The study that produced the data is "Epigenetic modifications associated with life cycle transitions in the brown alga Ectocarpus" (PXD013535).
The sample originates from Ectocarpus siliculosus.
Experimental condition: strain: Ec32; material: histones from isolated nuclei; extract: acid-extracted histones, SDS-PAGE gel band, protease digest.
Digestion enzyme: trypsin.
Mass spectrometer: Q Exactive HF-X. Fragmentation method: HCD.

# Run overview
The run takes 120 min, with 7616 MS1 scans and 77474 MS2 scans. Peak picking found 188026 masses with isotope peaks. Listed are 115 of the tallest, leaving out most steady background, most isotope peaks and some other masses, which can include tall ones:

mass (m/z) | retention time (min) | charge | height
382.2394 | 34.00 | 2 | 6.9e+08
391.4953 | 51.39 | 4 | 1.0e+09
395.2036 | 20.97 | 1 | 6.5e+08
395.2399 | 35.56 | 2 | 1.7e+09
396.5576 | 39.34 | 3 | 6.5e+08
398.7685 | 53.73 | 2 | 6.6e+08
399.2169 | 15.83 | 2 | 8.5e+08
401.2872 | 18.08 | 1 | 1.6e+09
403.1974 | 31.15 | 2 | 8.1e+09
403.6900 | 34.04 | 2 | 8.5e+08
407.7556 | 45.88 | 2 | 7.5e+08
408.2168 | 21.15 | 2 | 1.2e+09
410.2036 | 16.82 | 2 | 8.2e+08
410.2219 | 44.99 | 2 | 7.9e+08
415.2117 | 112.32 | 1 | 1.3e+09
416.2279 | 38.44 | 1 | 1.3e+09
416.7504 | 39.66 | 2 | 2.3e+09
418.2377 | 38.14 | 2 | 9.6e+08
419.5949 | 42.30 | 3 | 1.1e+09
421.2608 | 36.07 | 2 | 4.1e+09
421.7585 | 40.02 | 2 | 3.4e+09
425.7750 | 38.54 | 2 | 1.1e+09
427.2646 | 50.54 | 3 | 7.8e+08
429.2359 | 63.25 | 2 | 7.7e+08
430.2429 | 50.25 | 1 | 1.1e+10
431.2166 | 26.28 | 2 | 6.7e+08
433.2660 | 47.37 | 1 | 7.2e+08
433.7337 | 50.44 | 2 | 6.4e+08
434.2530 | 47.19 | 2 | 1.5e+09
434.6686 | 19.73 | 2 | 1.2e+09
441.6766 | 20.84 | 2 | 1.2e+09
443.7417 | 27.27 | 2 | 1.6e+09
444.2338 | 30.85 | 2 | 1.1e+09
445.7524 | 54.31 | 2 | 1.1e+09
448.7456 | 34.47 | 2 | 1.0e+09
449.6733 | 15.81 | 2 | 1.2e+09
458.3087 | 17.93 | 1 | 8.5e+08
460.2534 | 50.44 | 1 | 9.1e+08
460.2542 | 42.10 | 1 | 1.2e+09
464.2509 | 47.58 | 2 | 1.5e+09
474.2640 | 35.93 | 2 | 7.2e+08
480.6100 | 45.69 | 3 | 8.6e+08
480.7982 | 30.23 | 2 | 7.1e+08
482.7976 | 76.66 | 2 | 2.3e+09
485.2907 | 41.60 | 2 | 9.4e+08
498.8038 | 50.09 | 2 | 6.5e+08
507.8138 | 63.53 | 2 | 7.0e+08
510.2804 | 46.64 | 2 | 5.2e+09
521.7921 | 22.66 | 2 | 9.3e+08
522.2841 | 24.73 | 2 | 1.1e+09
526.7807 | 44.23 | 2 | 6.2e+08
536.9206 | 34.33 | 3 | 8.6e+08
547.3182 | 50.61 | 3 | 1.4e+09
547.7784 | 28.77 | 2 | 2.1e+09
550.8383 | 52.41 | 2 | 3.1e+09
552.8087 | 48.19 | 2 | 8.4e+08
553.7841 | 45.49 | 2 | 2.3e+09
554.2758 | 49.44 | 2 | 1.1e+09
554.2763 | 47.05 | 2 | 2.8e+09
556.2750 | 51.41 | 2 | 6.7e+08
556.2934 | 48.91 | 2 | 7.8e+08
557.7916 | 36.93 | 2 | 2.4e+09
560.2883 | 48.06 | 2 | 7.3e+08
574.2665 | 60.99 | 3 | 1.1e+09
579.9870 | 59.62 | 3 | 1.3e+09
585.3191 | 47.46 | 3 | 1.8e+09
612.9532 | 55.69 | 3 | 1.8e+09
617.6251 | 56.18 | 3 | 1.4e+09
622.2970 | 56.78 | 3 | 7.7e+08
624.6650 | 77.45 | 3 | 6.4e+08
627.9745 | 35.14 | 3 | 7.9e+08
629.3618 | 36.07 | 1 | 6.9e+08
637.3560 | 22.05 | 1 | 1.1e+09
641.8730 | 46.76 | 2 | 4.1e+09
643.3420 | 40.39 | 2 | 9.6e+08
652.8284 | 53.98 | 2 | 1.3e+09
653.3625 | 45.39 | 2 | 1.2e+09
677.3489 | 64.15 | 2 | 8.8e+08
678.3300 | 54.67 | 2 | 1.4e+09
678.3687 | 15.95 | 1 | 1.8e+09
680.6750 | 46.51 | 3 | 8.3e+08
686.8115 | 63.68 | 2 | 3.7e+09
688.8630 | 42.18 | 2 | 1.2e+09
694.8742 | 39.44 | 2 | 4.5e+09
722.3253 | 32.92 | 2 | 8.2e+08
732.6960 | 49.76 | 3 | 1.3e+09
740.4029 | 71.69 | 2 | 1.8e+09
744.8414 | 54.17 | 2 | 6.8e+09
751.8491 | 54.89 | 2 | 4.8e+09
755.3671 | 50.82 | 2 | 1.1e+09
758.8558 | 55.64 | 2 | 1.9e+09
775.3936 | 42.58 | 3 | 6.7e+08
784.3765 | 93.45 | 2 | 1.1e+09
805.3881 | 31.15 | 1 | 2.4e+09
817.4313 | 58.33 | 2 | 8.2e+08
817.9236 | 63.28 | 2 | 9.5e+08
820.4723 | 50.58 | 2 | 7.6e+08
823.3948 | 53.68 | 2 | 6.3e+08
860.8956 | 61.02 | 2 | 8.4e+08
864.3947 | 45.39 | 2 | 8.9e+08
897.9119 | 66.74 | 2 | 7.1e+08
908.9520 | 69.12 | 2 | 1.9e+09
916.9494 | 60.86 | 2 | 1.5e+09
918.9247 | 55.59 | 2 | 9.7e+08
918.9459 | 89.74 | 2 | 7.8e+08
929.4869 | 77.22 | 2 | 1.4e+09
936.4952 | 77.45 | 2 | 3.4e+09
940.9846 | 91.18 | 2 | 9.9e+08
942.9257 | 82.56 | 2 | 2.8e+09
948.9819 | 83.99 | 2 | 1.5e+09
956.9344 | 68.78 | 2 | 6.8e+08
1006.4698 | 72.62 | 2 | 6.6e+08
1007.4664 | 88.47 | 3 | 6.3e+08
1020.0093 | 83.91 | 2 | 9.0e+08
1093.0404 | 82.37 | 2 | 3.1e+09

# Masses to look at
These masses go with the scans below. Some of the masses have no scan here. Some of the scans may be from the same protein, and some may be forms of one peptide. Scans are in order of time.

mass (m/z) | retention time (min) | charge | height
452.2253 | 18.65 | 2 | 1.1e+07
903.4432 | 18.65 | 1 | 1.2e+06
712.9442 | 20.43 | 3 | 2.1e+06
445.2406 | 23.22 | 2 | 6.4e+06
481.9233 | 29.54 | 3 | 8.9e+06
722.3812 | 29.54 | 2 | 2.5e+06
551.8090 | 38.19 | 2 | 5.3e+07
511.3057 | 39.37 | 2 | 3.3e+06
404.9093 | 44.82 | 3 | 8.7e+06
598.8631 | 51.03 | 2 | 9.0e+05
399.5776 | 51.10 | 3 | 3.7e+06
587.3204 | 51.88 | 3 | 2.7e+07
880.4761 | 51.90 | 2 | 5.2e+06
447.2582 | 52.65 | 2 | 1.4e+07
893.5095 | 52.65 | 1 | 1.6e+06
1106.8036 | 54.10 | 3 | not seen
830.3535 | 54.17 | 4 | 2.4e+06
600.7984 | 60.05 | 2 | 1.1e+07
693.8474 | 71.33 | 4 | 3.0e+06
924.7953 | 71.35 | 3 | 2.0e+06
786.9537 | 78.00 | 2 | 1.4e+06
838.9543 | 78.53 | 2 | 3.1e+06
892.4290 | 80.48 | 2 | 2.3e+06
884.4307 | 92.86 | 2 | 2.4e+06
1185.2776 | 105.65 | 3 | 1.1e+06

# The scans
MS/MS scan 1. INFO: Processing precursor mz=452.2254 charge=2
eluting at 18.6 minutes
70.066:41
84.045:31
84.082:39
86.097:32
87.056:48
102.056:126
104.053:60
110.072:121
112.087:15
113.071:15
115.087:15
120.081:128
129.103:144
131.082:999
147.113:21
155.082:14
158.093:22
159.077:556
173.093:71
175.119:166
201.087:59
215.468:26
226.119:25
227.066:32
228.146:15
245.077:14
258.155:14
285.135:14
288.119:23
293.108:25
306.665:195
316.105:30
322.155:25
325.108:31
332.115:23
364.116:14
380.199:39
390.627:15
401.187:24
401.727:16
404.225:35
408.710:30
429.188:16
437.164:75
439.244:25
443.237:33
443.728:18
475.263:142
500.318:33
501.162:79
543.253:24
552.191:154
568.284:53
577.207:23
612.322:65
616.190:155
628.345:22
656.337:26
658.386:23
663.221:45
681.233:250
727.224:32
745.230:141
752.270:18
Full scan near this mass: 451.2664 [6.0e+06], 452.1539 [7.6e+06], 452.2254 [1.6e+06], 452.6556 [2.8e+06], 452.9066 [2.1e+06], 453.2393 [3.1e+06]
Putative peptide: SGFHAQTR
Reliability: 0.99
Protein: Eukaryotic initiation factor 2 beta subunit (EIF2beta, D7G233)
Labelled peaks:
84.045 immonium Q-NH3
110.072 immonium H
112.087 immonium R-NH3
120.081 immonium F
158.093 y1-NH3
175.119 y1
258.155 y2-H2O
306.665 y5^2
380.199 y6^2
404.225 y3
408.710 y7^2
429.188 b4
475.263 y4
612.322 y5
Probably mixed in: RAPNEMSAPQKK (3+), giving y1 147.113, b2 228.146, b4 439.244, y4 500.318, b5 568.284, y6 658.386

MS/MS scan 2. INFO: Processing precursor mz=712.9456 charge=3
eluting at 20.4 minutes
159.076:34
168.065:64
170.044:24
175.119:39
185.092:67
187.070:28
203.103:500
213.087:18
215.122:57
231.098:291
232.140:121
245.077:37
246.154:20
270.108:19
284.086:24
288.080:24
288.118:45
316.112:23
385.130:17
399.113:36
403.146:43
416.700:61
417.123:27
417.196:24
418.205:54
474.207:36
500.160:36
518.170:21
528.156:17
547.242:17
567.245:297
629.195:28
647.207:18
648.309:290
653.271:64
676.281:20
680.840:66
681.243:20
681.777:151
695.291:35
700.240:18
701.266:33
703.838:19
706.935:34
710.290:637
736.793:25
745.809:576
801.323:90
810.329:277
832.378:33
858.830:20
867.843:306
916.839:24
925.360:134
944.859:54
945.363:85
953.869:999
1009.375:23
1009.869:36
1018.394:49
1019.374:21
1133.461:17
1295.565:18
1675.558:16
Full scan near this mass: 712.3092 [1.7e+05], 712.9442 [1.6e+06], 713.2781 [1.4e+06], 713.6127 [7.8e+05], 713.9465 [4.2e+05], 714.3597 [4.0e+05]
Putative peptide: TEGDDEAGGGDGEDREEGEGR
Reliability: 0.99
Protein: Eukaryotic initiation factor 2 beta subunit (EIF2beta, D7G233)
Labelled peaks:
159.076 internal EG-CO
175.119 y1
187.070 internal EG
203.103 a2
213.087 b2-H2O
231.098 b2
232.140 y2
245.077 internal DE
270.108 b3-H2O
288.080 internal GDD
288.118 b3
316.112 internal DEA
385.130 b4-H2O
403.146 b4
416.700 y7^2
417.123 internal EGDD
418.205 y4
474.207 y8^2
500.160 b5-H2O
518.170 b5
547.242 y5
567.245 y10^2
629.195 b6-H2O
647.207 b6
653.271 y12^2
676.281 y6
681.777 y13^2
700.240 b7-H2O
706.935 prec-H2O^3
710.290 y14^2
736.793 y15-H2O^2
745.809 y15^2
801.323 y16-H2O^2
810.329 y16^2
832.378 y7
858.830 y17-H2O^2
867.843 y17^2
916.839 y18-NH3^2
925.360 y18^2
944.859 y19-H2O^2
945.363 y19-NH3^2
953.869 y19^2
1009.375 y20-H2O^2
1009.869 y20-NH3^2
1018.394 y20^2
1133.461 y10

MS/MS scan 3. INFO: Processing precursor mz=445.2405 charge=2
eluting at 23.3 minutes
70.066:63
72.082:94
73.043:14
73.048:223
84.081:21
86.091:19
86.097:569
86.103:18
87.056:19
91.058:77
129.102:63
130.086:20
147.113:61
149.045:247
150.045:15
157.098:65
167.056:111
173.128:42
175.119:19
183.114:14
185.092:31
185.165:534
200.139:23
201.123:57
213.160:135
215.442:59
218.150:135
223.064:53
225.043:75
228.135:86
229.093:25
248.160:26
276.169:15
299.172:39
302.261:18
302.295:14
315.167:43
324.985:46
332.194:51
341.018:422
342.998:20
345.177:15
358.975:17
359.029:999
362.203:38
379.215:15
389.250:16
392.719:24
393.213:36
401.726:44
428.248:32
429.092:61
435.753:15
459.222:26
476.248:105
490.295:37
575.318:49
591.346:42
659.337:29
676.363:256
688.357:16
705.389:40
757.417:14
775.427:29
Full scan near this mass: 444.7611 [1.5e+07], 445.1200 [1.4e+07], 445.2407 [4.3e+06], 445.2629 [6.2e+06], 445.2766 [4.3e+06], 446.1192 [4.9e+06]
Putative peptide: SPNTTLTR
Reliability: 0.99
Protein: Eukaryotic initiation factor 2 beta subunit (EIF2beta, D7G233)
Labelled peaks:
70.066 immonium P
86.097 immonium L/I
87.056 immonium N
157.098 a2
175.119 y1
185.092 b2
276.169 y2
389.250 y3
392.719 y7-H2O^2
393.213 y7-NH3^2
401.726 y7^2
490.295 y4
591.346 y5
688.357 y6-NH3
705.389 y6
Probably mixed in: IVTVNNTK (2+), giving y1 147.113, b2 213.160, y2 248.160, y3 362.203, y4 476.248, y5 575.318, y6 676.363, y7 775.427

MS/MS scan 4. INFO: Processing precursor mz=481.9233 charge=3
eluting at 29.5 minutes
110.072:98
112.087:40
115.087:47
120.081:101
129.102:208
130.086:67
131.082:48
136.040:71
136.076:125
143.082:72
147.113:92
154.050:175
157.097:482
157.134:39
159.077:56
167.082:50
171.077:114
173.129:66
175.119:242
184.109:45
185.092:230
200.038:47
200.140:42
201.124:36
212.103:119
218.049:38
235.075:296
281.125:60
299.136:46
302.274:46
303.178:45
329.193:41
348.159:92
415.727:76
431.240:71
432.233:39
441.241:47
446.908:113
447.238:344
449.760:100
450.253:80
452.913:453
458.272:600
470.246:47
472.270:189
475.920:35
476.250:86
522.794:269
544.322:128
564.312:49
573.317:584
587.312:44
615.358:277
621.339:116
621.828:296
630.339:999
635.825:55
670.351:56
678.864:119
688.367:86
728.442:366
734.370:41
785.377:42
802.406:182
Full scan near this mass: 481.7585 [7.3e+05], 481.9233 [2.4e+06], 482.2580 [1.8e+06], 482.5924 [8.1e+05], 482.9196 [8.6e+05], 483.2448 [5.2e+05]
Relative to scan 3, this peptide measures about 554.28 Da heavier. Recurring here: scan 3's b2 and y1. Shifted by that mass, divided by the ion's charge: that scan's y7^2 to 678.864 (y12^2 here).
Putative peptide: SPNTTLTRDPVSR
Reliability: 0.99
Protein: Eukaryotic initiation factor 2 beta subunit (EIF2beta, D7G233)
Labelled peaks:
112.087 immonium R-NH3
157.097 a2
167.082 b2-H2O
175.119 y1
184.109 internal PN-CO
185.092 b2
212.103 internal PN
281.125 b3-H2O
299.136 b3
415.727 y7^2
441.241 y4-NH3
452.913 y12^3
458.272 y4
472.270 y8^2
475.920 prec-H2O^3
476.250 prec-NH3^3
522.794 y9^2
564.312 y10-H2O^2
573.317 y10^2
621.339 y11-H2O^2
621.828 y11-NH3^2
630.339 y11^2
670.351 y12-NH3^2
678.864 y12^2

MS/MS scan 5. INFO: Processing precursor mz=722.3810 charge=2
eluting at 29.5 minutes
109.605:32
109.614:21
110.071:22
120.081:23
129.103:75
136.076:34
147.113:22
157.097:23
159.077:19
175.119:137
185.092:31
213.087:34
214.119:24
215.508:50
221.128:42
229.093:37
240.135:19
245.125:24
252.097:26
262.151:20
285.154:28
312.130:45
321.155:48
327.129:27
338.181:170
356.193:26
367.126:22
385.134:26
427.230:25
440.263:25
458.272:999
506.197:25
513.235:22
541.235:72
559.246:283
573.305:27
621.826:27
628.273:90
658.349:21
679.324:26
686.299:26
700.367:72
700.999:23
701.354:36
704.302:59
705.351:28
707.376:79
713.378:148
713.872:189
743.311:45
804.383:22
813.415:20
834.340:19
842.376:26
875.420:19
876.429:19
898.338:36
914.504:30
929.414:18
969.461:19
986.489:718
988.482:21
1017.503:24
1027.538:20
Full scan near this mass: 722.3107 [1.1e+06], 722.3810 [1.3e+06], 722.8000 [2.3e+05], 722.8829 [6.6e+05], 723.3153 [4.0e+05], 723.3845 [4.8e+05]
Same neutral mass as scan 4, at another charge and at about the same time. Shared peaks include that scan's b2, y1 and y4.
Putative peptide: SPNTTLTRDPVSR
Reliability: 0.90
Protein: Eukaryotic initiation factor 2 beta subunit (EIF2beta, D7G233)
Labelled peaks:
157.097 a2
175.119 y1
185.092 b2
213.087 internal DP
245.125 y2-NH3
262.151 y2
427.230 b8-H2O^2
440.263 y4-H2O
458.272 y4
573.305 y5
621.826 y11-NH3^2
713.378 prec-H2O^2
713.872 prec-NH3^2
813.415 y7-NH3
969.461 b9-NH3
986.489 b9

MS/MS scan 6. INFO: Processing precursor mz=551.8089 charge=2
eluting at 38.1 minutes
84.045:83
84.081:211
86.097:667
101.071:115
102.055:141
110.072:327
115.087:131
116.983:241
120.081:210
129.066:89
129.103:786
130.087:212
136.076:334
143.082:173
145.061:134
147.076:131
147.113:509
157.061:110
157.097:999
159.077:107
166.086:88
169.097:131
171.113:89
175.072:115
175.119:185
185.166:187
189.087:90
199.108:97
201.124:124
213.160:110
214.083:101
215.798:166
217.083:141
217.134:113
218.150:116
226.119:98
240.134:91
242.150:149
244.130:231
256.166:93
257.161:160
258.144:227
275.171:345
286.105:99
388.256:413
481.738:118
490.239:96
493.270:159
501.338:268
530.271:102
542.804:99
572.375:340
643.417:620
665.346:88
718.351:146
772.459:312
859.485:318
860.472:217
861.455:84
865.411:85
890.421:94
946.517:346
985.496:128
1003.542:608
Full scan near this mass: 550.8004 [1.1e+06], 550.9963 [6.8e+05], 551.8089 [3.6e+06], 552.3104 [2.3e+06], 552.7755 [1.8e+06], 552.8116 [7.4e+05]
Putative peptide: VGSSEAALLQK
Reliability: 0.99
Protein: 60S acidic ribosomal protein P0 (Esi_0052_0041, D8LP25)
Labelled peaks:
84.045 immonium E-H2O
84.081 immonium K-NH3
86.097 immonium L/I
101.071 immonium Q
102.055 immonium E
115.087 internal AA-CO
129.103 a2
130.087 y1-NH3
143.082 internal AA
145.061 internal GS
147.076 internal SS-CO
147.113 y1
157.061 internal SS-H2O
157.097 b2
175.072 internal SS
189.087 internal SE-CO
217.083 internal SE
226.119 b3-H2O
242.150 internal LQ
244.130 b3
256.166 internal AAL
257.161 y2-H2O
258.144 y2-NH3
275.171 y2
388.256 y3
493.270 y10-H2O^2
501.338 y4
542.804 prec-H2O^2
572.375 y5
643.417 y6
772.459 y7
859.485 y8
946.517 y9
1003.542 y10

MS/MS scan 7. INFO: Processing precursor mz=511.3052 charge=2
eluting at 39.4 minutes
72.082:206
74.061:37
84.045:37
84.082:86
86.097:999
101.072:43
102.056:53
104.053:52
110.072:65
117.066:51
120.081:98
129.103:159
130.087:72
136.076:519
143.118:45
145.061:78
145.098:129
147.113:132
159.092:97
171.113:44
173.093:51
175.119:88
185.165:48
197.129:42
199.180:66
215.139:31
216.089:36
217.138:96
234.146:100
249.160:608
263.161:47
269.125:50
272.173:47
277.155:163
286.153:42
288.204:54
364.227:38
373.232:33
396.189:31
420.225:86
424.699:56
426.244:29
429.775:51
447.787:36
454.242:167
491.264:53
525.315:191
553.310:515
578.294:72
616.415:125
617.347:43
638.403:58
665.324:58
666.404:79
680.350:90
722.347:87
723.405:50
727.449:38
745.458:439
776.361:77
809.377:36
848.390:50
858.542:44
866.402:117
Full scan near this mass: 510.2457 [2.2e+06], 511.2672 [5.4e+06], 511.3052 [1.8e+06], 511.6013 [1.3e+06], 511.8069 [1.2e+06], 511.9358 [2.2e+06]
Putative peptide: YIESLLRK
Reliability: 0.65
Protein: Eukaryotic initiation factor 2 beta subunit (EIF2beta, D7G233), if the peptide is right
Labelled peaks:
84.045 immonium E-H2O
84.082 immonium K-NH3
86.097 immonium L/I
102.056 immonium E
129.103 y1-H2O
130.087 y1-NH3
136.076 immonium Y
147.113 y1
249.160 a2
277.155 b2
364.227 y6-H2O^2
373.232 y6^2
429.775 y7^2
616.415 y5
727.449 y6-H2O
745.458 y6
858.542 y7

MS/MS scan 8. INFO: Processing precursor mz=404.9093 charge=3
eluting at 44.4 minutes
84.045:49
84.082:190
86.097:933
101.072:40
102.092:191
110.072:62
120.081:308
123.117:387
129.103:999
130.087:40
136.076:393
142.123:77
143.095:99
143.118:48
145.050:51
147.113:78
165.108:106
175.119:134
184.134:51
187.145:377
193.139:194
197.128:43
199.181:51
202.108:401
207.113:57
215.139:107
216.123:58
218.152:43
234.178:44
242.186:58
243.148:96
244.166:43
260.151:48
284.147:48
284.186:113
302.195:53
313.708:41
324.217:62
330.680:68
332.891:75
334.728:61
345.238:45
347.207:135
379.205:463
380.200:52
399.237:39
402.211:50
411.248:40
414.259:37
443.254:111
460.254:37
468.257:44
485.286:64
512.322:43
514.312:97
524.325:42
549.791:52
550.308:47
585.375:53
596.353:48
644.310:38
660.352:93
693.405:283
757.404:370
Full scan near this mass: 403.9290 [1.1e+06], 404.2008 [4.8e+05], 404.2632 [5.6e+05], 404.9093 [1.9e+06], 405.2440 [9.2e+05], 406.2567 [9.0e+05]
Putative peptide: ITLKPPQLM(+15.99)R
Reliability: 0.99
Protein: Eukaryotic initiation factor 2 beta subunit (EIF2beta, D7G233)
Labelled peaks:
84.045 immonium Q-NH3
84.082 immonium K-NH3
86.097 immonium L/I
101.072 immonium Q
175.119 y1
187.145 a2
197.128 b2-H2O
215.139 b2
330.680 y5^2
347.207 y6-CH4SO^2
379.205 y6^2
399.237 prec-NH3^3
443.254 y7^2
596.353 y5-CH4SO
660.352 y5
693.405 y6-CH4SO
757.404 y6

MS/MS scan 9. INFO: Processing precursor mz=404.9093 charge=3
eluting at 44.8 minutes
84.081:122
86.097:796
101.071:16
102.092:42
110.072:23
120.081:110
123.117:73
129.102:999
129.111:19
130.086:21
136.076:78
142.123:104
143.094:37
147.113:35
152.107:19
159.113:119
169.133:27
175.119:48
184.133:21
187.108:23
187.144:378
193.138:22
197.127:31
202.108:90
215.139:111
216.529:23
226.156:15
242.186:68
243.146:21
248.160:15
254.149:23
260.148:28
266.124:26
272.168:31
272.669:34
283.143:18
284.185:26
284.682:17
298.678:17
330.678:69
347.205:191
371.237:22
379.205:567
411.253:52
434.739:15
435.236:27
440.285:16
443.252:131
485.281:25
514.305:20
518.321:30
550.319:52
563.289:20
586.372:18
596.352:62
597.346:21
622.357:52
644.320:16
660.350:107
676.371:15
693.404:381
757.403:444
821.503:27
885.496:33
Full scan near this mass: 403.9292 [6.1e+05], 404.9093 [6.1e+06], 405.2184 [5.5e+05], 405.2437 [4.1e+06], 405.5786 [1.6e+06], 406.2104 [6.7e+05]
The same precursor as scan 8 and at about the same time. The peaks in common include scan 8's b2, y1, y5, y5^2, y6, y6^2 and y7^2.
Putative peptide: ITLKPPQLM(+15.99)R
Reliability: 0.99
Protein: Eukaryotic initiation factor 2 beta subunit (EIF2beta, D7G233)
Labelled peaks:
84.081 immonium K-NH3
86.097 immonium L/I
101.071 immonium Q
175.119 y1
187.144 a2
197.127 b2-H2O
215.139 b2
226.156 internal KP
242.186 internal LK
298.678 y5-CH4SO^2
330.678 y5^2
347.205 y6-CH4SO^2
371.237 y3-CH4SO
379.205 y6^2
411.253 y7-CH4SO^2
434.739 y7-NH3^2
435.236 y3
440.285 internal TLKP
443.252 y7^2
518.321 y9-CH4SO^2
550.319 y9^2
596.352 y5-CH4SO
660.350 y5
693.404 y6-CH4SO
757.403 y6
821.503 y7-CH4SO
885.496 y7

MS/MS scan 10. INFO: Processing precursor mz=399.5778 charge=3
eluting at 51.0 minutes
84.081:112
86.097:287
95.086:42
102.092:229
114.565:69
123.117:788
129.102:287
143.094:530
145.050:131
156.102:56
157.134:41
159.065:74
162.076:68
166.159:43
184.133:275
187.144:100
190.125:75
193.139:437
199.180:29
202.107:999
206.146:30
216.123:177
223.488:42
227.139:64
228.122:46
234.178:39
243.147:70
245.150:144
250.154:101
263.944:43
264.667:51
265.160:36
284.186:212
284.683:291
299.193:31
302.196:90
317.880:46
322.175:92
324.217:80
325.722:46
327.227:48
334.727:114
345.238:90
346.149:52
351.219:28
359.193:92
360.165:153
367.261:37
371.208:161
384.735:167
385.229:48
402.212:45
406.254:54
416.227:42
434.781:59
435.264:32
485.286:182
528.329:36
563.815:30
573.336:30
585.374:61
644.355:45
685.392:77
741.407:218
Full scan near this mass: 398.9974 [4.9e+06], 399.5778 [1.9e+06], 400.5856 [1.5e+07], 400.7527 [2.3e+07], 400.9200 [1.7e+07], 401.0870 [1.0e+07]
Relative to scan 8, this peptide measures about 15.99 Da lighter. Shifted by that mass, divided by the ion's charge: that scan's y5 to 644.355, y6 to 741.407, y6^2 to 371.208.
Putative peptide: ITLKPPQLMR
Reliability: 0.90
Protein: Eukaryotic initiation factor 2 beta subunit (EIF2beta, D7G233)
Labelled peaks:
84.081 immonium K-NH3
86.097 immonium L/I
187.144 a2
325.722 b6^2
371.208 y6^2
402.212 y3-NH3
644.355 y5
741.407 y6

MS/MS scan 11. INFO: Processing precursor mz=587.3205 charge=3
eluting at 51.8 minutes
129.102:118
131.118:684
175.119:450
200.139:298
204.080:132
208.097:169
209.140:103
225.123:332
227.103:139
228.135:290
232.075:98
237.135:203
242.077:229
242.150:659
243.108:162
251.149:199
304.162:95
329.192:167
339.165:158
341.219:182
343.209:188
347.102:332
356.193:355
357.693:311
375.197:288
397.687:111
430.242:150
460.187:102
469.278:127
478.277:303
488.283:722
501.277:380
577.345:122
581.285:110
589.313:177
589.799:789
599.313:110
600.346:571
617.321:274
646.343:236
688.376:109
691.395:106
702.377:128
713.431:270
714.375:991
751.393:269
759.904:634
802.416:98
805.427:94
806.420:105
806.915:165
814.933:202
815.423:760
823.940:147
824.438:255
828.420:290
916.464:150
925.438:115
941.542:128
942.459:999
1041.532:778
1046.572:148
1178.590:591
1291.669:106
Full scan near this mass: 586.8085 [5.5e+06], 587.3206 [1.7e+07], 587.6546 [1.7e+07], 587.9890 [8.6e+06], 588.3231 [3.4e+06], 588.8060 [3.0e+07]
Putative peptide: IQNLLHVNNPELAER
Reliability: 0.99
Protein: Eukaryotic initiation factor 2 beta subunit (EIF2beta, D7G233)
Labelled peaks:
175.119 y1
200.139 internal NL-CO
209.140 internal HV-CO
225.123 b2-NH3
227.103 internal PE
228.135 internal NL
237.135 internal HV
242.150 b2
243.108 internal QN
251.149 internal LH
304.162 y2
339.165 b3-NH3
341.219 internal NLL
356.193 b3
357.693 y6^2
375.197 y3
469.278 b4
478.277 internal NLLH
488.283 y4
581.285 y10-NH3^2
589.799 y10^2
599.313 y5-H2O
617.321 y5
646.343 y11^2
714.375 y6
751.393 y13-NH3^2
759.904 y13^2
814.933 y14-H2O^2
815.423 y14-NH3^2
823.940 y14^2
824.438 y14^2 M+1
828.420 y7
925.438 y8-NH3
942.459 y8
1041.532 y9
1046.572 b9
1178.590 y10
1291.669 y11

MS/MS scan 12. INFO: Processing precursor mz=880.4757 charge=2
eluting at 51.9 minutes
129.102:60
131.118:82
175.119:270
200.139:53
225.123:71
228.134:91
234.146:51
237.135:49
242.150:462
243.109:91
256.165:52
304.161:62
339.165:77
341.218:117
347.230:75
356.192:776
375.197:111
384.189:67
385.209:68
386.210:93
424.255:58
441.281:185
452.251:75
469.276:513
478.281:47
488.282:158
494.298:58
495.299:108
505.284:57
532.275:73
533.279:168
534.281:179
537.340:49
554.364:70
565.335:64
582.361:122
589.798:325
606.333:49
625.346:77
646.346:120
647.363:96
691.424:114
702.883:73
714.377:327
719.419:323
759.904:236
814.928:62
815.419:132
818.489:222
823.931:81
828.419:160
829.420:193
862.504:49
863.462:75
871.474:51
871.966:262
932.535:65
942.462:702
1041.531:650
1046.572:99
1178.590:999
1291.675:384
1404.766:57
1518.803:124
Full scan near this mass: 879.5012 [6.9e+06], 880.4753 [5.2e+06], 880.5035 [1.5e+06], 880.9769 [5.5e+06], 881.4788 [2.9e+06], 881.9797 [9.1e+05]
Same neutral mass as scan 11, in a different charge state and at about the same time. Shared peaks include that scan's y8, y9, y10, y10^2, y11, y11^2, y13^2 and y14^2.
Putative peptide: IQNLLHVNNPELAER
Reliability: 0.99
Protein: Eukaryotic initiation factor 2 beta subunit (EIF2beta, D7G233)
Labelled peaks:
175.119 y1
200.139 internal NL-CO
225.123 b2-NH3
228.134 internal NL
237.135 internal HV
242.150 b2
243.109 internal QN
304.161 y2
339.165 b3-NH3
341.218 internal NLL
356.192 b3
375.197 y3
441.281 a4
452.251 b4-NH3
469.276 b4
488.282 y4
554.364 a5
565.335 b5-NH3
582.361 b5
589.798 y10^2
646.346 y11^2
691.424 a6
702.883 y12^2
714.377 y6
719.419 b6
759.904 y13^2
814.928 y14-H2O^2
815.419 y14-NH3^2
818.489 b7
823.931 y14^2
828.419 y7
871.474 prec-H2O^2
871.966 prec-NH3^2
932.535 b8
942.462 y8
1041.531 y9
1046.572 b9
1178.590 y10
1291.675 y11
1404.766 y12
1518.803 y13

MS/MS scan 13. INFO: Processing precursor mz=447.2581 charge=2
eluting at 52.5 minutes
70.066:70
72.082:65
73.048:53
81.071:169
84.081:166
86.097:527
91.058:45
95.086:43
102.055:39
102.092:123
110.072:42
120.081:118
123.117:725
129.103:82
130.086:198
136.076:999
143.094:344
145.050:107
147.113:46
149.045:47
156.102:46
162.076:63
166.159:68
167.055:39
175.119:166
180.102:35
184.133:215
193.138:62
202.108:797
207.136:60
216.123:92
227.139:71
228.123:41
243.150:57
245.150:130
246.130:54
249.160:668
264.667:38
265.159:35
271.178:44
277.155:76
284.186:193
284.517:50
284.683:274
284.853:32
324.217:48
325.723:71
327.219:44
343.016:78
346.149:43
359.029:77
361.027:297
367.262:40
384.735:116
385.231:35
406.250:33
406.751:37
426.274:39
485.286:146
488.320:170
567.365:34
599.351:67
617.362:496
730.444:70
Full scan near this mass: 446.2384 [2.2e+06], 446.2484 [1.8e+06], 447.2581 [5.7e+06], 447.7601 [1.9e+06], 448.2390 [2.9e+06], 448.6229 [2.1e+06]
Putative peptide: YIESLLR
Reliability: 0.98
Protein: Eukaryotic initiation factor 2 beta subunit (EIF2beta, D7G233)
Labelled peaks:
86.097 immonium L/I
102.055 immonium E
136.076 immonium Y
175.119 y1
249.160 a2
271.178 y2-NH3
277.155 b2
488.320 y4
599.351 y5-H2O
617.362 y5
730.444 y6

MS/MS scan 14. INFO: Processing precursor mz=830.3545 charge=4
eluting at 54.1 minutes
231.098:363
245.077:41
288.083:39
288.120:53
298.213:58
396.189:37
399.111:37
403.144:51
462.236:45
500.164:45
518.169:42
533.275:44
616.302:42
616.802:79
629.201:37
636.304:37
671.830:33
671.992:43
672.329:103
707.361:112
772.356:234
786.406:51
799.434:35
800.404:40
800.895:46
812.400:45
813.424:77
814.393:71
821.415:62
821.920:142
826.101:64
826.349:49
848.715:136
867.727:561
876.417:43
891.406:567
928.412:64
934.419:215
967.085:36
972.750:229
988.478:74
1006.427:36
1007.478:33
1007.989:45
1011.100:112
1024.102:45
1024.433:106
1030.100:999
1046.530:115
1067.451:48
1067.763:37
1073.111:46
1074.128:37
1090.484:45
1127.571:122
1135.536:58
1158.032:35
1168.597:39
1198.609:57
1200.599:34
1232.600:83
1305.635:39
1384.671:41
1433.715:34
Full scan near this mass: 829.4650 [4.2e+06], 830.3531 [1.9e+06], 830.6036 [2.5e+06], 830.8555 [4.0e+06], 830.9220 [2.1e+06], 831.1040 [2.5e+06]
Relative to scan 2, the neutral mass is about 1181.57 Da heavier. Recurring here: scan 2's b2, b3, b4 and b5. Shifted by that mass, divided by the ion's charge: that scan's y7^2 to 1007.478 (y16^2 here), y10^2 to 1158.032 (y19^2 here).
Putative peptide: TEGDDEAGGGDGEDREEGEGRYNYETLLER
Reliability: 0.90
Protein: Eukaryotic initiation factor 2 beta subunit (EIF2beta, D7G233)
Labelled peaks:
231.098 b2
245.077 internal DE
288.083 internal GDD
288.120 b3
403.144 b4
500.164 b5-H2O
518.169 b5
629.201 b6-H2O
671.992 y16^3
672.329 y16^3 M+1
707.361 y11^2
772.356 y19^3
800.404 y13^2
826.101 prec-NH3^4
826.349 prec-NH3^4 M+1
848.715 y22^3
867.727 y23^3
891.406 y24^3
934.419 y25^3
972.750 y26^3
1007.478 y16^2
1011.100 y27^3
1030.100 y28^3
1073.111 y29^3
1158.032 y19^2
1200.599 y9
Probably mixed in: KFADAPQEIDAELGR (2+), giving b4 462.236, b5 533.275, y10 1127.571, y11 1198.609, y13 1384.671

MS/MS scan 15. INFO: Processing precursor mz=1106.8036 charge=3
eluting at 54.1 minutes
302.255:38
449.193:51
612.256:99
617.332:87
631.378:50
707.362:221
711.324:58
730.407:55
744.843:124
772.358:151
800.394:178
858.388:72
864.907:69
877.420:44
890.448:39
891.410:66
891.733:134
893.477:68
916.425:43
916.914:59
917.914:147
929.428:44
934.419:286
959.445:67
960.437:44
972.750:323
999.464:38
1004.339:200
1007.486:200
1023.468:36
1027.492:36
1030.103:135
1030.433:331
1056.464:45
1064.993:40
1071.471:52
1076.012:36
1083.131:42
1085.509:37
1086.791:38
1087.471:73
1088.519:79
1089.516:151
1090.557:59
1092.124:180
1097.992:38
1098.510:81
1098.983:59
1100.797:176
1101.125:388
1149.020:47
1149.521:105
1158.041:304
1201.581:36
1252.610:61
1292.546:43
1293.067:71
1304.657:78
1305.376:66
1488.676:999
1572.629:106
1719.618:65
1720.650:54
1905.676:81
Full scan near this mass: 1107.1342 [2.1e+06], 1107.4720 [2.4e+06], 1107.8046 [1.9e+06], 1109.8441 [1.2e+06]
Same neutral mass as scan 14, in a different charge state and at about the same time. Shared peaks include scan 14's y11^2, y13^2, y16^2, y19^2 and y28^3.
Putative peptide: TEGDDEAGGGDGEDREEGEGRYNYETLLER
Reliability: 0.90
Protein: Eukaryotic initiation factor 2 beta subunit (EIF2beta, D7G233)
Labelled peaks:
631.378 y5
707.362 y11^2
800.394 y13^2
864.907 y14^2
929.428 y15^2
1004.339 b11
1007.486 y16^2
1030.103 y28^3
1030.433 y28^3 M+1
1064.993 y17^2
1100.797 prec-H2O^3
1101.125 prec-NH3^3
1149.020 y19-H2O^2
1149.521 y19-NH3^2
1158.041 y19^2
1292.546 y23-NH3^2
1572.629 b29^2
1719.618 b17
1905.676 b19

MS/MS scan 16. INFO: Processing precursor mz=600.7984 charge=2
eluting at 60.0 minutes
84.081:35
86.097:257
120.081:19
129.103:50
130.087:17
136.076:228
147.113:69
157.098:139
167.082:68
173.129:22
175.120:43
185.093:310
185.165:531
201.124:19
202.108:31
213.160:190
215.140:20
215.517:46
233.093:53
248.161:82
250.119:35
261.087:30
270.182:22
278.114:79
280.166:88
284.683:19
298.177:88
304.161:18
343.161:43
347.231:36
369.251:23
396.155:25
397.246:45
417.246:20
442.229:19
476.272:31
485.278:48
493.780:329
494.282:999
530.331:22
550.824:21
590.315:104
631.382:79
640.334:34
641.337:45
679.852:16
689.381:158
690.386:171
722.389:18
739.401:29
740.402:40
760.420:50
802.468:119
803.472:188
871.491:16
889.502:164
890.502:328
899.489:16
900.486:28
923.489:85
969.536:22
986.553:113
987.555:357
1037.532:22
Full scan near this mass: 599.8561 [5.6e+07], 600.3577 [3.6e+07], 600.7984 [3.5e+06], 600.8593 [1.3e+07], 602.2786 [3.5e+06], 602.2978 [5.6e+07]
Putative peptide: YNYETLLER
Reliability: 0.90
Protein: Eukaryotic initiation factor 2 beta subunit (EIF2beta, D7G233)
Labelled peaks:
86.097 immonium L/I
136.076 immonium Y
175.120 y1
250.119 a2
261.087 b2-NH3
278.114 b2
304.161 y2
417.246 y3
530.331 y4
631.382 y5
760.420 y6
923.489 y7
1037.532 y8
Probably mixed in: VLPSIVNEVTK (2+), giving y1 147.113, b2 213.160, y2 248.161, y3 347.231, b4 397.246, y4 476.272, y5 590.315, y6 689.381, y7 802.468, y8 889.502, y9 986.553

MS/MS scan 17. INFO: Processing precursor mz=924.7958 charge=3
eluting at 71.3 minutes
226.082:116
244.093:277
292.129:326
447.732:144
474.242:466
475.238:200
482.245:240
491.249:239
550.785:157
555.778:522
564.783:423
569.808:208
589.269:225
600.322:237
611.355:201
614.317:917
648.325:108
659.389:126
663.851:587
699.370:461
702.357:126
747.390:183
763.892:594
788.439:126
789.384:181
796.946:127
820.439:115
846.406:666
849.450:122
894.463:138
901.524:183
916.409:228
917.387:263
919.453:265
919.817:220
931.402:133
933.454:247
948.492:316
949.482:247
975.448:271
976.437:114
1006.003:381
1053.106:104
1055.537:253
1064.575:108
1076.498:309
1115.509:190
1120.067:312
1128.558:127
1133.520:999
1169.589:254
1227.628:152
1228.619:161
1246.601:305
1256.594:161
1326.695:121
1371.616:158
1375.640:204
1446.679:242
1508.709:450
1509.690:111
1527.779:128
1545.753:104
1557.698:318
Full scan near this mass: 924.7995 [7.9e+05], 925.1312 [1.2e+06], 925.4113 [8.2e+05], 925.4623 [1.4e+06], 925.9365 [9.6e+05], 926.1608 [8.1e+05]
Putative peptide: RQPEHVFSFVVAELGTEGSIDGNQR
Reliability: 0.99
Protein: Eukaryotic initiation factor 2 beta subunit (EIF2beta, D7G233)
Labelled peaks:
447.732 b7^2
474.242 y4
482.245 b8-H2O^2
491.249 b8^2
555.778 b9-H2O^2
564.783 b9^2
589.269 y5
614.317 b10^2
648.325 b5
663.851 b11^2
699.370 b12^2
702.357 y6
747.390 b6
763.892 b13^2
789.384 y7
820.439 b14^2
846.406 y8
894.463 b7
975.448 y9
1076.498 y10
1115.509 y11-H2O
1128.558 b9
1133.520 y11
1227.628 b10
1246.601 y12
1326.695 b11
1375.640 y13
1446.679 y14
1545.753 y15

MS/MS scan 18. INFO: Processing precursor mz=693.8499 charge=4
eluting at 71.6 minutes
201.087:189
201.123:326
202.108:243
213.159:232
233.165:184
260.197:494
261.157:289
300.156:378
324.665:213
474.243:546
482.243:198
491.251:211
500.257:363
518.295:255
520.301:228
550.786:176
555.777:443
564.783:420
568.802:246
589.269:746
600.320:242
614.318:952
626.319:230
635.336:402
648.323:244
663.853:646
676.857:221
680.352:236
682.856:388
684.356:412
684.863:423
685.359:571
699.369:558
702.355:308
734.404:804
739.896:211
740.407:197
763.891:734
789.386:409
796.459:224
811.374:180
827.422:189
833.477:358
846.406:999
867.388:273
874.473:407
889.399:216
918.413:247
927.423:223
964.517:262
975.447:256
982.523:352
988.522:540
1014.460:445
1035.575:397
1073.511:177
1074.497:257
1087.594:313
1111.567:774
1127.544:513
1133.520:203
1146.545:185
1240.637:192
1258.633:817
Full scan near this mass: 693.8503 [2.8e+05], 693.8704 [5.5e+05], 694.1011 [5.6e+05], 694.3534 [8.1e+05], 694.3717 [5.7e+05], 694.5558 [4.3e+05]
Same neutral mass as scan 17, in a different charge state and at about the same time. Recurring here: that scan's b13^2, y4, y5, y6, y7, y8, y9 and y11.
Putative peptide: RQPEHVFSFVVAELGTEGSIDGNQR
Reliability: 0.99
Protein: Eukaryotic initiation factor 2 beta subunit (EIF2beta, D7G233)
Labelled peaks:
300.156 internal VAE
324.665 b5^2
474.243 y4
482.243 b8-H2O^2
491.251 b8^2
555.777 b9-H2O^2
564.783 b9^2
589.269 y5
614.318 b10^2
648.323 b5
663.853 b11^2
699.369 b12^2
702.355 y6
763.891 b13^2
789.386 y7
846.406 y8
975.447 y9
1133.520 y11
Probably mixed in: KFEADEFFILK (2+), giving y2 260.197, y6 796.459, b7 867.388, y8 982.523, b8 1014.460, y9 1111.567, b9 1127.544, y10 1258.633

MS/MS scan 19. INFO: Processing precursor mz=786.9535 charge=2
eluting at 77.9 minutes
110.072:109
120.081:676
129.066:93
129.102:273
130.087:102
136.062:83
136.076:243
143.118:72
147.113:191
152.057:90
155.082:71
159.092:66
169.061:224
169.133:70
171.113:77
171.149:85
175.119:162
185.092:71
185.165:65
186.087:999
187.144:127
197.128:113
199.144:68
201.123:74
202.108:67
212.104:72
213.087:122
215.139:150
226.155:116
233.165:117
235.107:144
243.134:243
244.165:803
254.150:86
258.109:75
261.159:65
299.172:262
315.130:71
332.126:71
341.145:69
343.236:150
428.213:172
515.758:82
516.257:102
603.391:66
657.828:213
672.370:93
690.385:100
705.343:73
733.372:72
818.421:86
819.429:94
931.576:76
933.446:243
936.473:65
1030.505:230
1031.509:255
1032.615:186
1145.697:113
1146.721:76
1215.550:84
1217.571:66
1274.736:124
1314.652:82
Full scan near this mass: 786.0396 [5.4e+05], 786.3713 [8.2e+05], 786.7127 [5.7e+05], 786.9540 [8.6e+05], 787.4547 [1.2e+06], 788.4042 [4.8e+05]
Putative peptide: GQIEITTQVFLVPK
Reliability: 0.99
Protein: 60S acidic ribosomal protein P0 (Esi_0052_0041, D8LP25)
Labelled peaks:
120.081 immonium F
129.102 y1-H2O
130.087 y1-NH3
147.113 y1
169.061 b2-NH3
169.133 internal VP-CO
186.087 b2
187.144 internal IT-CO
197.128 internal VP
215.139 internal IT
226.155 y2-H2O
233.165 internal FL-CO
243.134 internal IE
244.165 y2
261.159 internal FL
299.172 b3
343.236 y3
428.213 b4
603.391 y5
1032.615 y9
1145.697 y10
1274.736 y11

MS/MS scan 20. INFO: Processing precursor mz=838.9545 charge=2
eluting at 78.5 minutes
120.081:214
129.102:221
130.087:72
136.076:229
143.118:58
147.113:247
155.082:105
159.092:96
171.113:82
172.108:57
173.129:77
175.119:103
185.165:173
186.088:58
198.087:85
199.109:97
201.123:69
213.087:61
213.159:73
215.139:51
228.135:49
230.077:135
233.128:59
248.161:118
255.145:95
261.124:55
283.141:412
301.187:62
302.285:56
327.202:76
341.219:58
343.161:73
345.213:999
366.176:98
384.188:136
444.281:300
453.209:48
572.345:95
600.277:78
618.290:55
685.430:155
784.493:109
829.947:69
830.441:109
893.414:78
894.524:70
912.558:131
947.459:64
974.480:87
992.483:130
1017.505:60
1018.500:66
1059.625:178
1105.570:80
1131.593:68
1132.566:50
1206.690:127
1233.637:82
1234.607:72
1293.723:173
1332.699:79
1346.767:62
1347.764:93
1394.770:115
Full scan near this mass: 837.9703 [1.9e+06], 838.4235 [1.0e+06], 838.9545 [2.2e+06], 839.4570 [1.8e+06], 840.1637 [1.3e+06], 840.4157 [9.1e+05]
Putative peptide: PGQTSFFQVLQVPTK
Reliability: 0.99
Protein: 60S acidic ribosomal protein P0 (Esi_0052_0041, D8LP25)
Labelled peaks:
120.081 immonium F
129.102 y1-H2O
130.087 y1-NH3
147.113 y1
155.082 b2
171.113 internal PT-CO
185.165 internal VL-CO
186.088 internal GQ
199.109 internal PT
213.159 internal VL
228.135 internal QV
248.161 y2
255.145 a3
283.141 b3
327.202 y3-H2O
341.219 internal QVL
345.213 y3
366.176 b4-H2O
384.188 b4
444.281 y4
453.209 b5-H2O
572.345 y5
600.277 b6-H2O
618.290 b6
685.430 y6
784.493 y7
829.947 prec-H2O^2
830.441 prec-NH3^2
893.414 b8
912.558 y8
974.480 b9-H2O
992.483 b9
1059.625 y9
1105.570 b10
1206.690 y10
1233.637 b11
1293.723 y11
1332.699 b12
1394.770 y12

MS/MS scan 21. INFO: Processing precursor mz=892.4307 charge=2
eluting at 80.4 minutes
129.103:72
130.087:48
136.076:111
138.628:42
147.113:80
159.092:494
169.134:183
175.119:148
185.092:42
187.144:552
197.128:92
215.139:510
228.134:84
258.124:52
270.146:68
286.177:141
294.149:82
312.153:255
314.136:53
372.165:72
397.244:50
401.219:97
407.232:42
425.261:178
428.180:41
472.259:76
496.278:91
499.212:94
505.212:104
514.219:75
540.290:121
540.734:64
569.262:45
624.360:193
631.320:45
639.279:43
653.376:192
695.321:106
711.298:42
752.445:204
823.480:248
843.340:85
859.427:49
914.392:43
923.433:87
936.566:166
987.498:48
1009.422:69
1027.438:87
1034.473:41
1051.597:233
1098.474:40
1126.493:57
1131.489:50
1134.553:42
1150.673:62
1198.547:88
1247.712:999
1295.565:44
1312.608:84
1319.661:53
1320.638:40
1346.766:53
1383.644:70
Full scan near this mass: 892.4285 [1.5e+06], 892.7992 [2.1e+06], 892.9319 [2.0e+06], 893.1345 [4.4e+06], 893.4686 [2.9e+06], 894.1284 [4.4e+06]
Putative peptide: TLWANFQDIC(+57.02)QLM(+15.99)K
Reliability: 0.99
Protein: Eukaryotic initiation factor 2 beta subunit (EIF2beta, D7G233)
Labelled peaks:
129.103 y1-H2O
130.087 y1-NH3
147.113 y1
159.092 immonium W
187.144 a2
197.128 b2-H2O
215.139 b2
294.149 y2
372.165 internal WAN
401.219 b3
407.232 y3
472.259 b4
631.320 y5-CH4SO
695.321 y5
923.433 y7
987.498 y8-CH4SO
1034.473 y8-NH3
1312.608 y10
1383.644 y11

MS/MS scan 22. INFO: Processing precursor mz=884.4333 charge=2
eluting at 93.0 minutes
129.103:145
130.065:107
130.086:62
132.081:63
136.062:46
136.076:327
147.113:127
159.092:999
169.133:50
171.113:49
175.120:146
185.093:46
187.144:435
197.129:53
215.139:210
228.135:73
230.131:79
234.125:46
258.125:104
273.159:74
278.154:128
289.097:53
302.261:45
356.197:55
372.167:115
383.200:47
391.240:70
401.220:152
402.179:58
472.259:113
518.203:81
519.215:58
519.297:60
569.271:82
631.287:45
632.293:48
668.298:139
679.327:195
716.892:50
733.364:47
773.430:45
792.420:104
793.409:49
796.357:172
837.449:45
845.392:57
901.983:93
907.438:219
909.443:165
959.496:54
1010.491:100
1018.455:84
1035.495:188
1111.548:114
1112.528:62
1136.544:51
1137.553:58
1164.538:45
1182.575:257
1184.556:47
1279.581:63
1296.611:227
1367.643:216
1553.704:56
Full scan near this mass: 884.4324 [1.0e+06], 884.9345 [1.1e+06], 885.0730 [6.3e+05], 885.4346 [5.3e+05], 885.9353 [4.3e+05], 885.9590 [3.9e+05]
Relative to scan 21, the neutral mass is about 15.99 Da lighter. Recurring here: that scan's b2, b3, b4 and y1. Shifted by that mass: scan 21's y2 to 278.154, y3 to 391.240, y5 to 679.327, y7 to 907.438, y10 to 1296.611.
Putative peptide: TLWANFQDIC(+57.02)QLMK
Reliability: 0.99
Protein: Eukaryotic initiation factor 2 beta subunit (EIF2beta, D7G233)
Labelled peaks:
129.103 y1-H2O
130.086 y1-NH3
147.113 y1
159.092 immonium W
187.144 a2
197.129 b2-H2O
215.139 b2
230.131 internal WA-CO
258.125 internal WA
278.154 y2
289.097 internal C(+57.02)Q
372.167 internal WAN
391.240 y3
401.220 b3
402.179 internal IC(+57.02)Q
472.259 b4
519.297 y4
569.271 b5-NH3
679.327 y5
733.364 b6
792.420 y6
907.438 y7
1018.455 y8-NH3
1035.495 y8
1164.538 y9-H2O
1182.575 y9
1279.581 y10-NH3
1296.611 y10
1367.643 y11
1553.704 y12

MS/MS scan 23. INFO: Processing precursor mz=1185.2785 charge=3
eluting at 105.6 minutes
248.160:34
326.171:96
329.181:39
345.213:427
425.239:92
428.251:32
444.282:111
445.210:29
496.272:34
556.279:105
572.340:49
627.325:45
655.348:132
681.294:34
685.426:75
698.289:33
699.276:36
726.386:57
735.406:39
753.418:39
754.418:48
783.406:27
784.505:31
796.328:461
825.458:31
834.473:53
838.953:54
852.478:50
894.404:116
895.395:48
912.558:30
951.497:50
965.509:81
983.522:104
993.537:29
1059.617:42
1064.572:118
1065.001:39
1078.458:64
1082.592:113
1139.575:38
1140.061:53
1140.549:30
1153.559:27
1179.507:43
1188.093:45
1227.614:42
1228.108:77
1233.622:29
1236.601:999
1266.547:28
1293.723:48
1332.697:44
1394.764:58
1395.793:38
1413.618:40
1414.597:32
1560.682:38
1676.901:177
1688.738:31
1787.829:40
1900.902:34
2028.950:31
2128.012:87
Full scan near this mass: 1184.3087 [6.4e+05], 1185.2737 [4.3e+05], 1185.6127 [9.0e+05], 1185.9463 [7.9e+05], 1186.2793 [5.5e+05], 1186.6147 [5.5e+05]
Against scan 20, this peptide measures about 1876.92 Da heavier. The peaks in common include scan 20's y3, y4, y5, y6, y8, y9, y11 and y12.
Putative peptide: VGSIAPIDVMVPPGPTGC(+71.04)DPGQTSFFQVLQVPTK
Reliability: 0.65
Protein: 60S acidic ribosomal protein P0 (Esi_0052_0041, D8LP25), if the peptide is right
Labelled peaks:
248.160 y2
326.171 internal PID
329.181 internal GSIA
345.213 y3
425.239 internal PIDV
428.251 b5
444.282 y4
445.210 internal DVMV
556.279 internal PIDVM
572.340 y5
655.348 internal PIDVMV
685.426 y6
735.406 b8-H2O
753.418 b8
834.473 b9-H2O
838.953 y15^2
852.478 b9
912.558 y8
965.509 b10-H2O
983.522 b10
1059.617 y9
1064.572 b11-H2O
1082.592 b11
1139.575 y21^2
1188.093 y22^2
1227.614 y23-H2O^2
1228.108 y23-NH3^2
1236.601 y23^2
1293.723 y11
1394.764 y12
1676.901 y15

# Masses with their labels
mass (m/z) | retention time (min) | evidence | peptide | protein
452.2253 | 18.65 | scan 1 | SGFHAQTR | EIF2beta
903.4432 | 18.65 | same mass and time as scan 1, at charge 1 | SGFHAQTR | EIF2beta
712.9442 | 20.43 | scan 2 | TEGDDEAGGGDGEDREEGEGR | EIF2beta
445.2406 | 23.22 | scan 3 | SPNTTLTR | EIF2beta
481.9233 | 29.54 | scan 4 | SPNTTLTRDPVSR | EIF2beta
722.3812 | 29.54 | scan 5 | SPNTTLTRDPVSR | EIF2beta
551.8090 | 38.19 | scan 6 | VGSSEAALLQK | 60S acidic ribosomal protein P0 (D8LP25)
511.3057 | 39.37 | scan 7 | YIESLLRK (uncertain) | EIF2beta, if the peptide is right
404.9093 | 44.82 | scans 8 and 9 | ITLKPPQLM(+15.99)R | EIF2beta
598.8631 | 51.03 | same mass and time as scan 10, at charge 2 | ITLKPPQLMR | EIF2beta
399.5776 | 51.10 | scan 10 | ITLKPPQLMR | EIF2beta
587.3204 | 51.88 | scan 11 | IQNLLHVNNPELAER | EIF2beta
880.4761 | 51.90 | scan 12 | IQNLLHVNNPELAER | EIF2beta
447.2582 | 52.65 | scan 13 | YIESLLR | EIF2beta
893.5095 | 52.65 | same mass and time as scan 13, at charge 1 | YIESLLR | EIF2beta
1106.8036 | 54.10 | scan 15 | TEGDDEAGGGDGEDREEGEGRYNYETLLER | EIF2beta
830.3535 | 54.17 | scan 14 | TEGDDEAGGGDGEDREEGEGRYNYETLLER | EIF2beta
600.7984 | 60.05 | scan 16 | YNYETLLER | EIF2beta
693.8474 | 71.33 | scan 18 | RQPEHVFSFVVAELGTEGSIDGNQR | EIF2beta
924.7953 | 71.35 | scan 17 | RQPEHVFSFVVAELGTEGSIDGNQR | EIF2beta
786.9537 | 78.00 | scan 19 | GQIEITTQVFLVPK | 60S acidic ribosomal protein P0 (D8LP25)
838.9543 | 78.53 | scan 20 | PGQTSFFQVLQVPTK | 60S acidic ribosomal protein P0 (D8LP25)
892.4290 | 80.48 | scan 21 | TLWANFQDIC(+57.02)QLM(+15.99)K | EIF2beta
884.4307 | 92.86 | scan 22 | TLWANFQDIC(+57.02)QLMK | EIF2beta
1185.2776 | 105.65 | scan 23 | VGSIAPIDVMVPPGPTGC(+71.04)DPGQTSFFQVLQVPTK (uncertain) | 60S acidic ribosomal protein P0 (D8LP25), if the peptide is right

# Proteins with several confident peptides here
- Scans 1, 2, 3, 4, 5, 8, 9, 10, 11, 12, 13, 14, 15, 16, 17, 18, 21 and 22: 11 peptides of Eukaryotic initiation factor 2 beta subunit (EIF2beta, D7G233). These scans cover residues 51-95, 98-107, 113-151, 162-168, 182-194 and 214-221 of its 232 residues. Scan 7 may belong here too.
- Scans 6, 19 and 20: 3 peptides of 60S acidic ribosomal protein P0 (Esi_0052_0041, D8LP25). These scans cover residues 95-109, 113-126 and 130-140 of its 285 residues. Scan 23 may belong here too.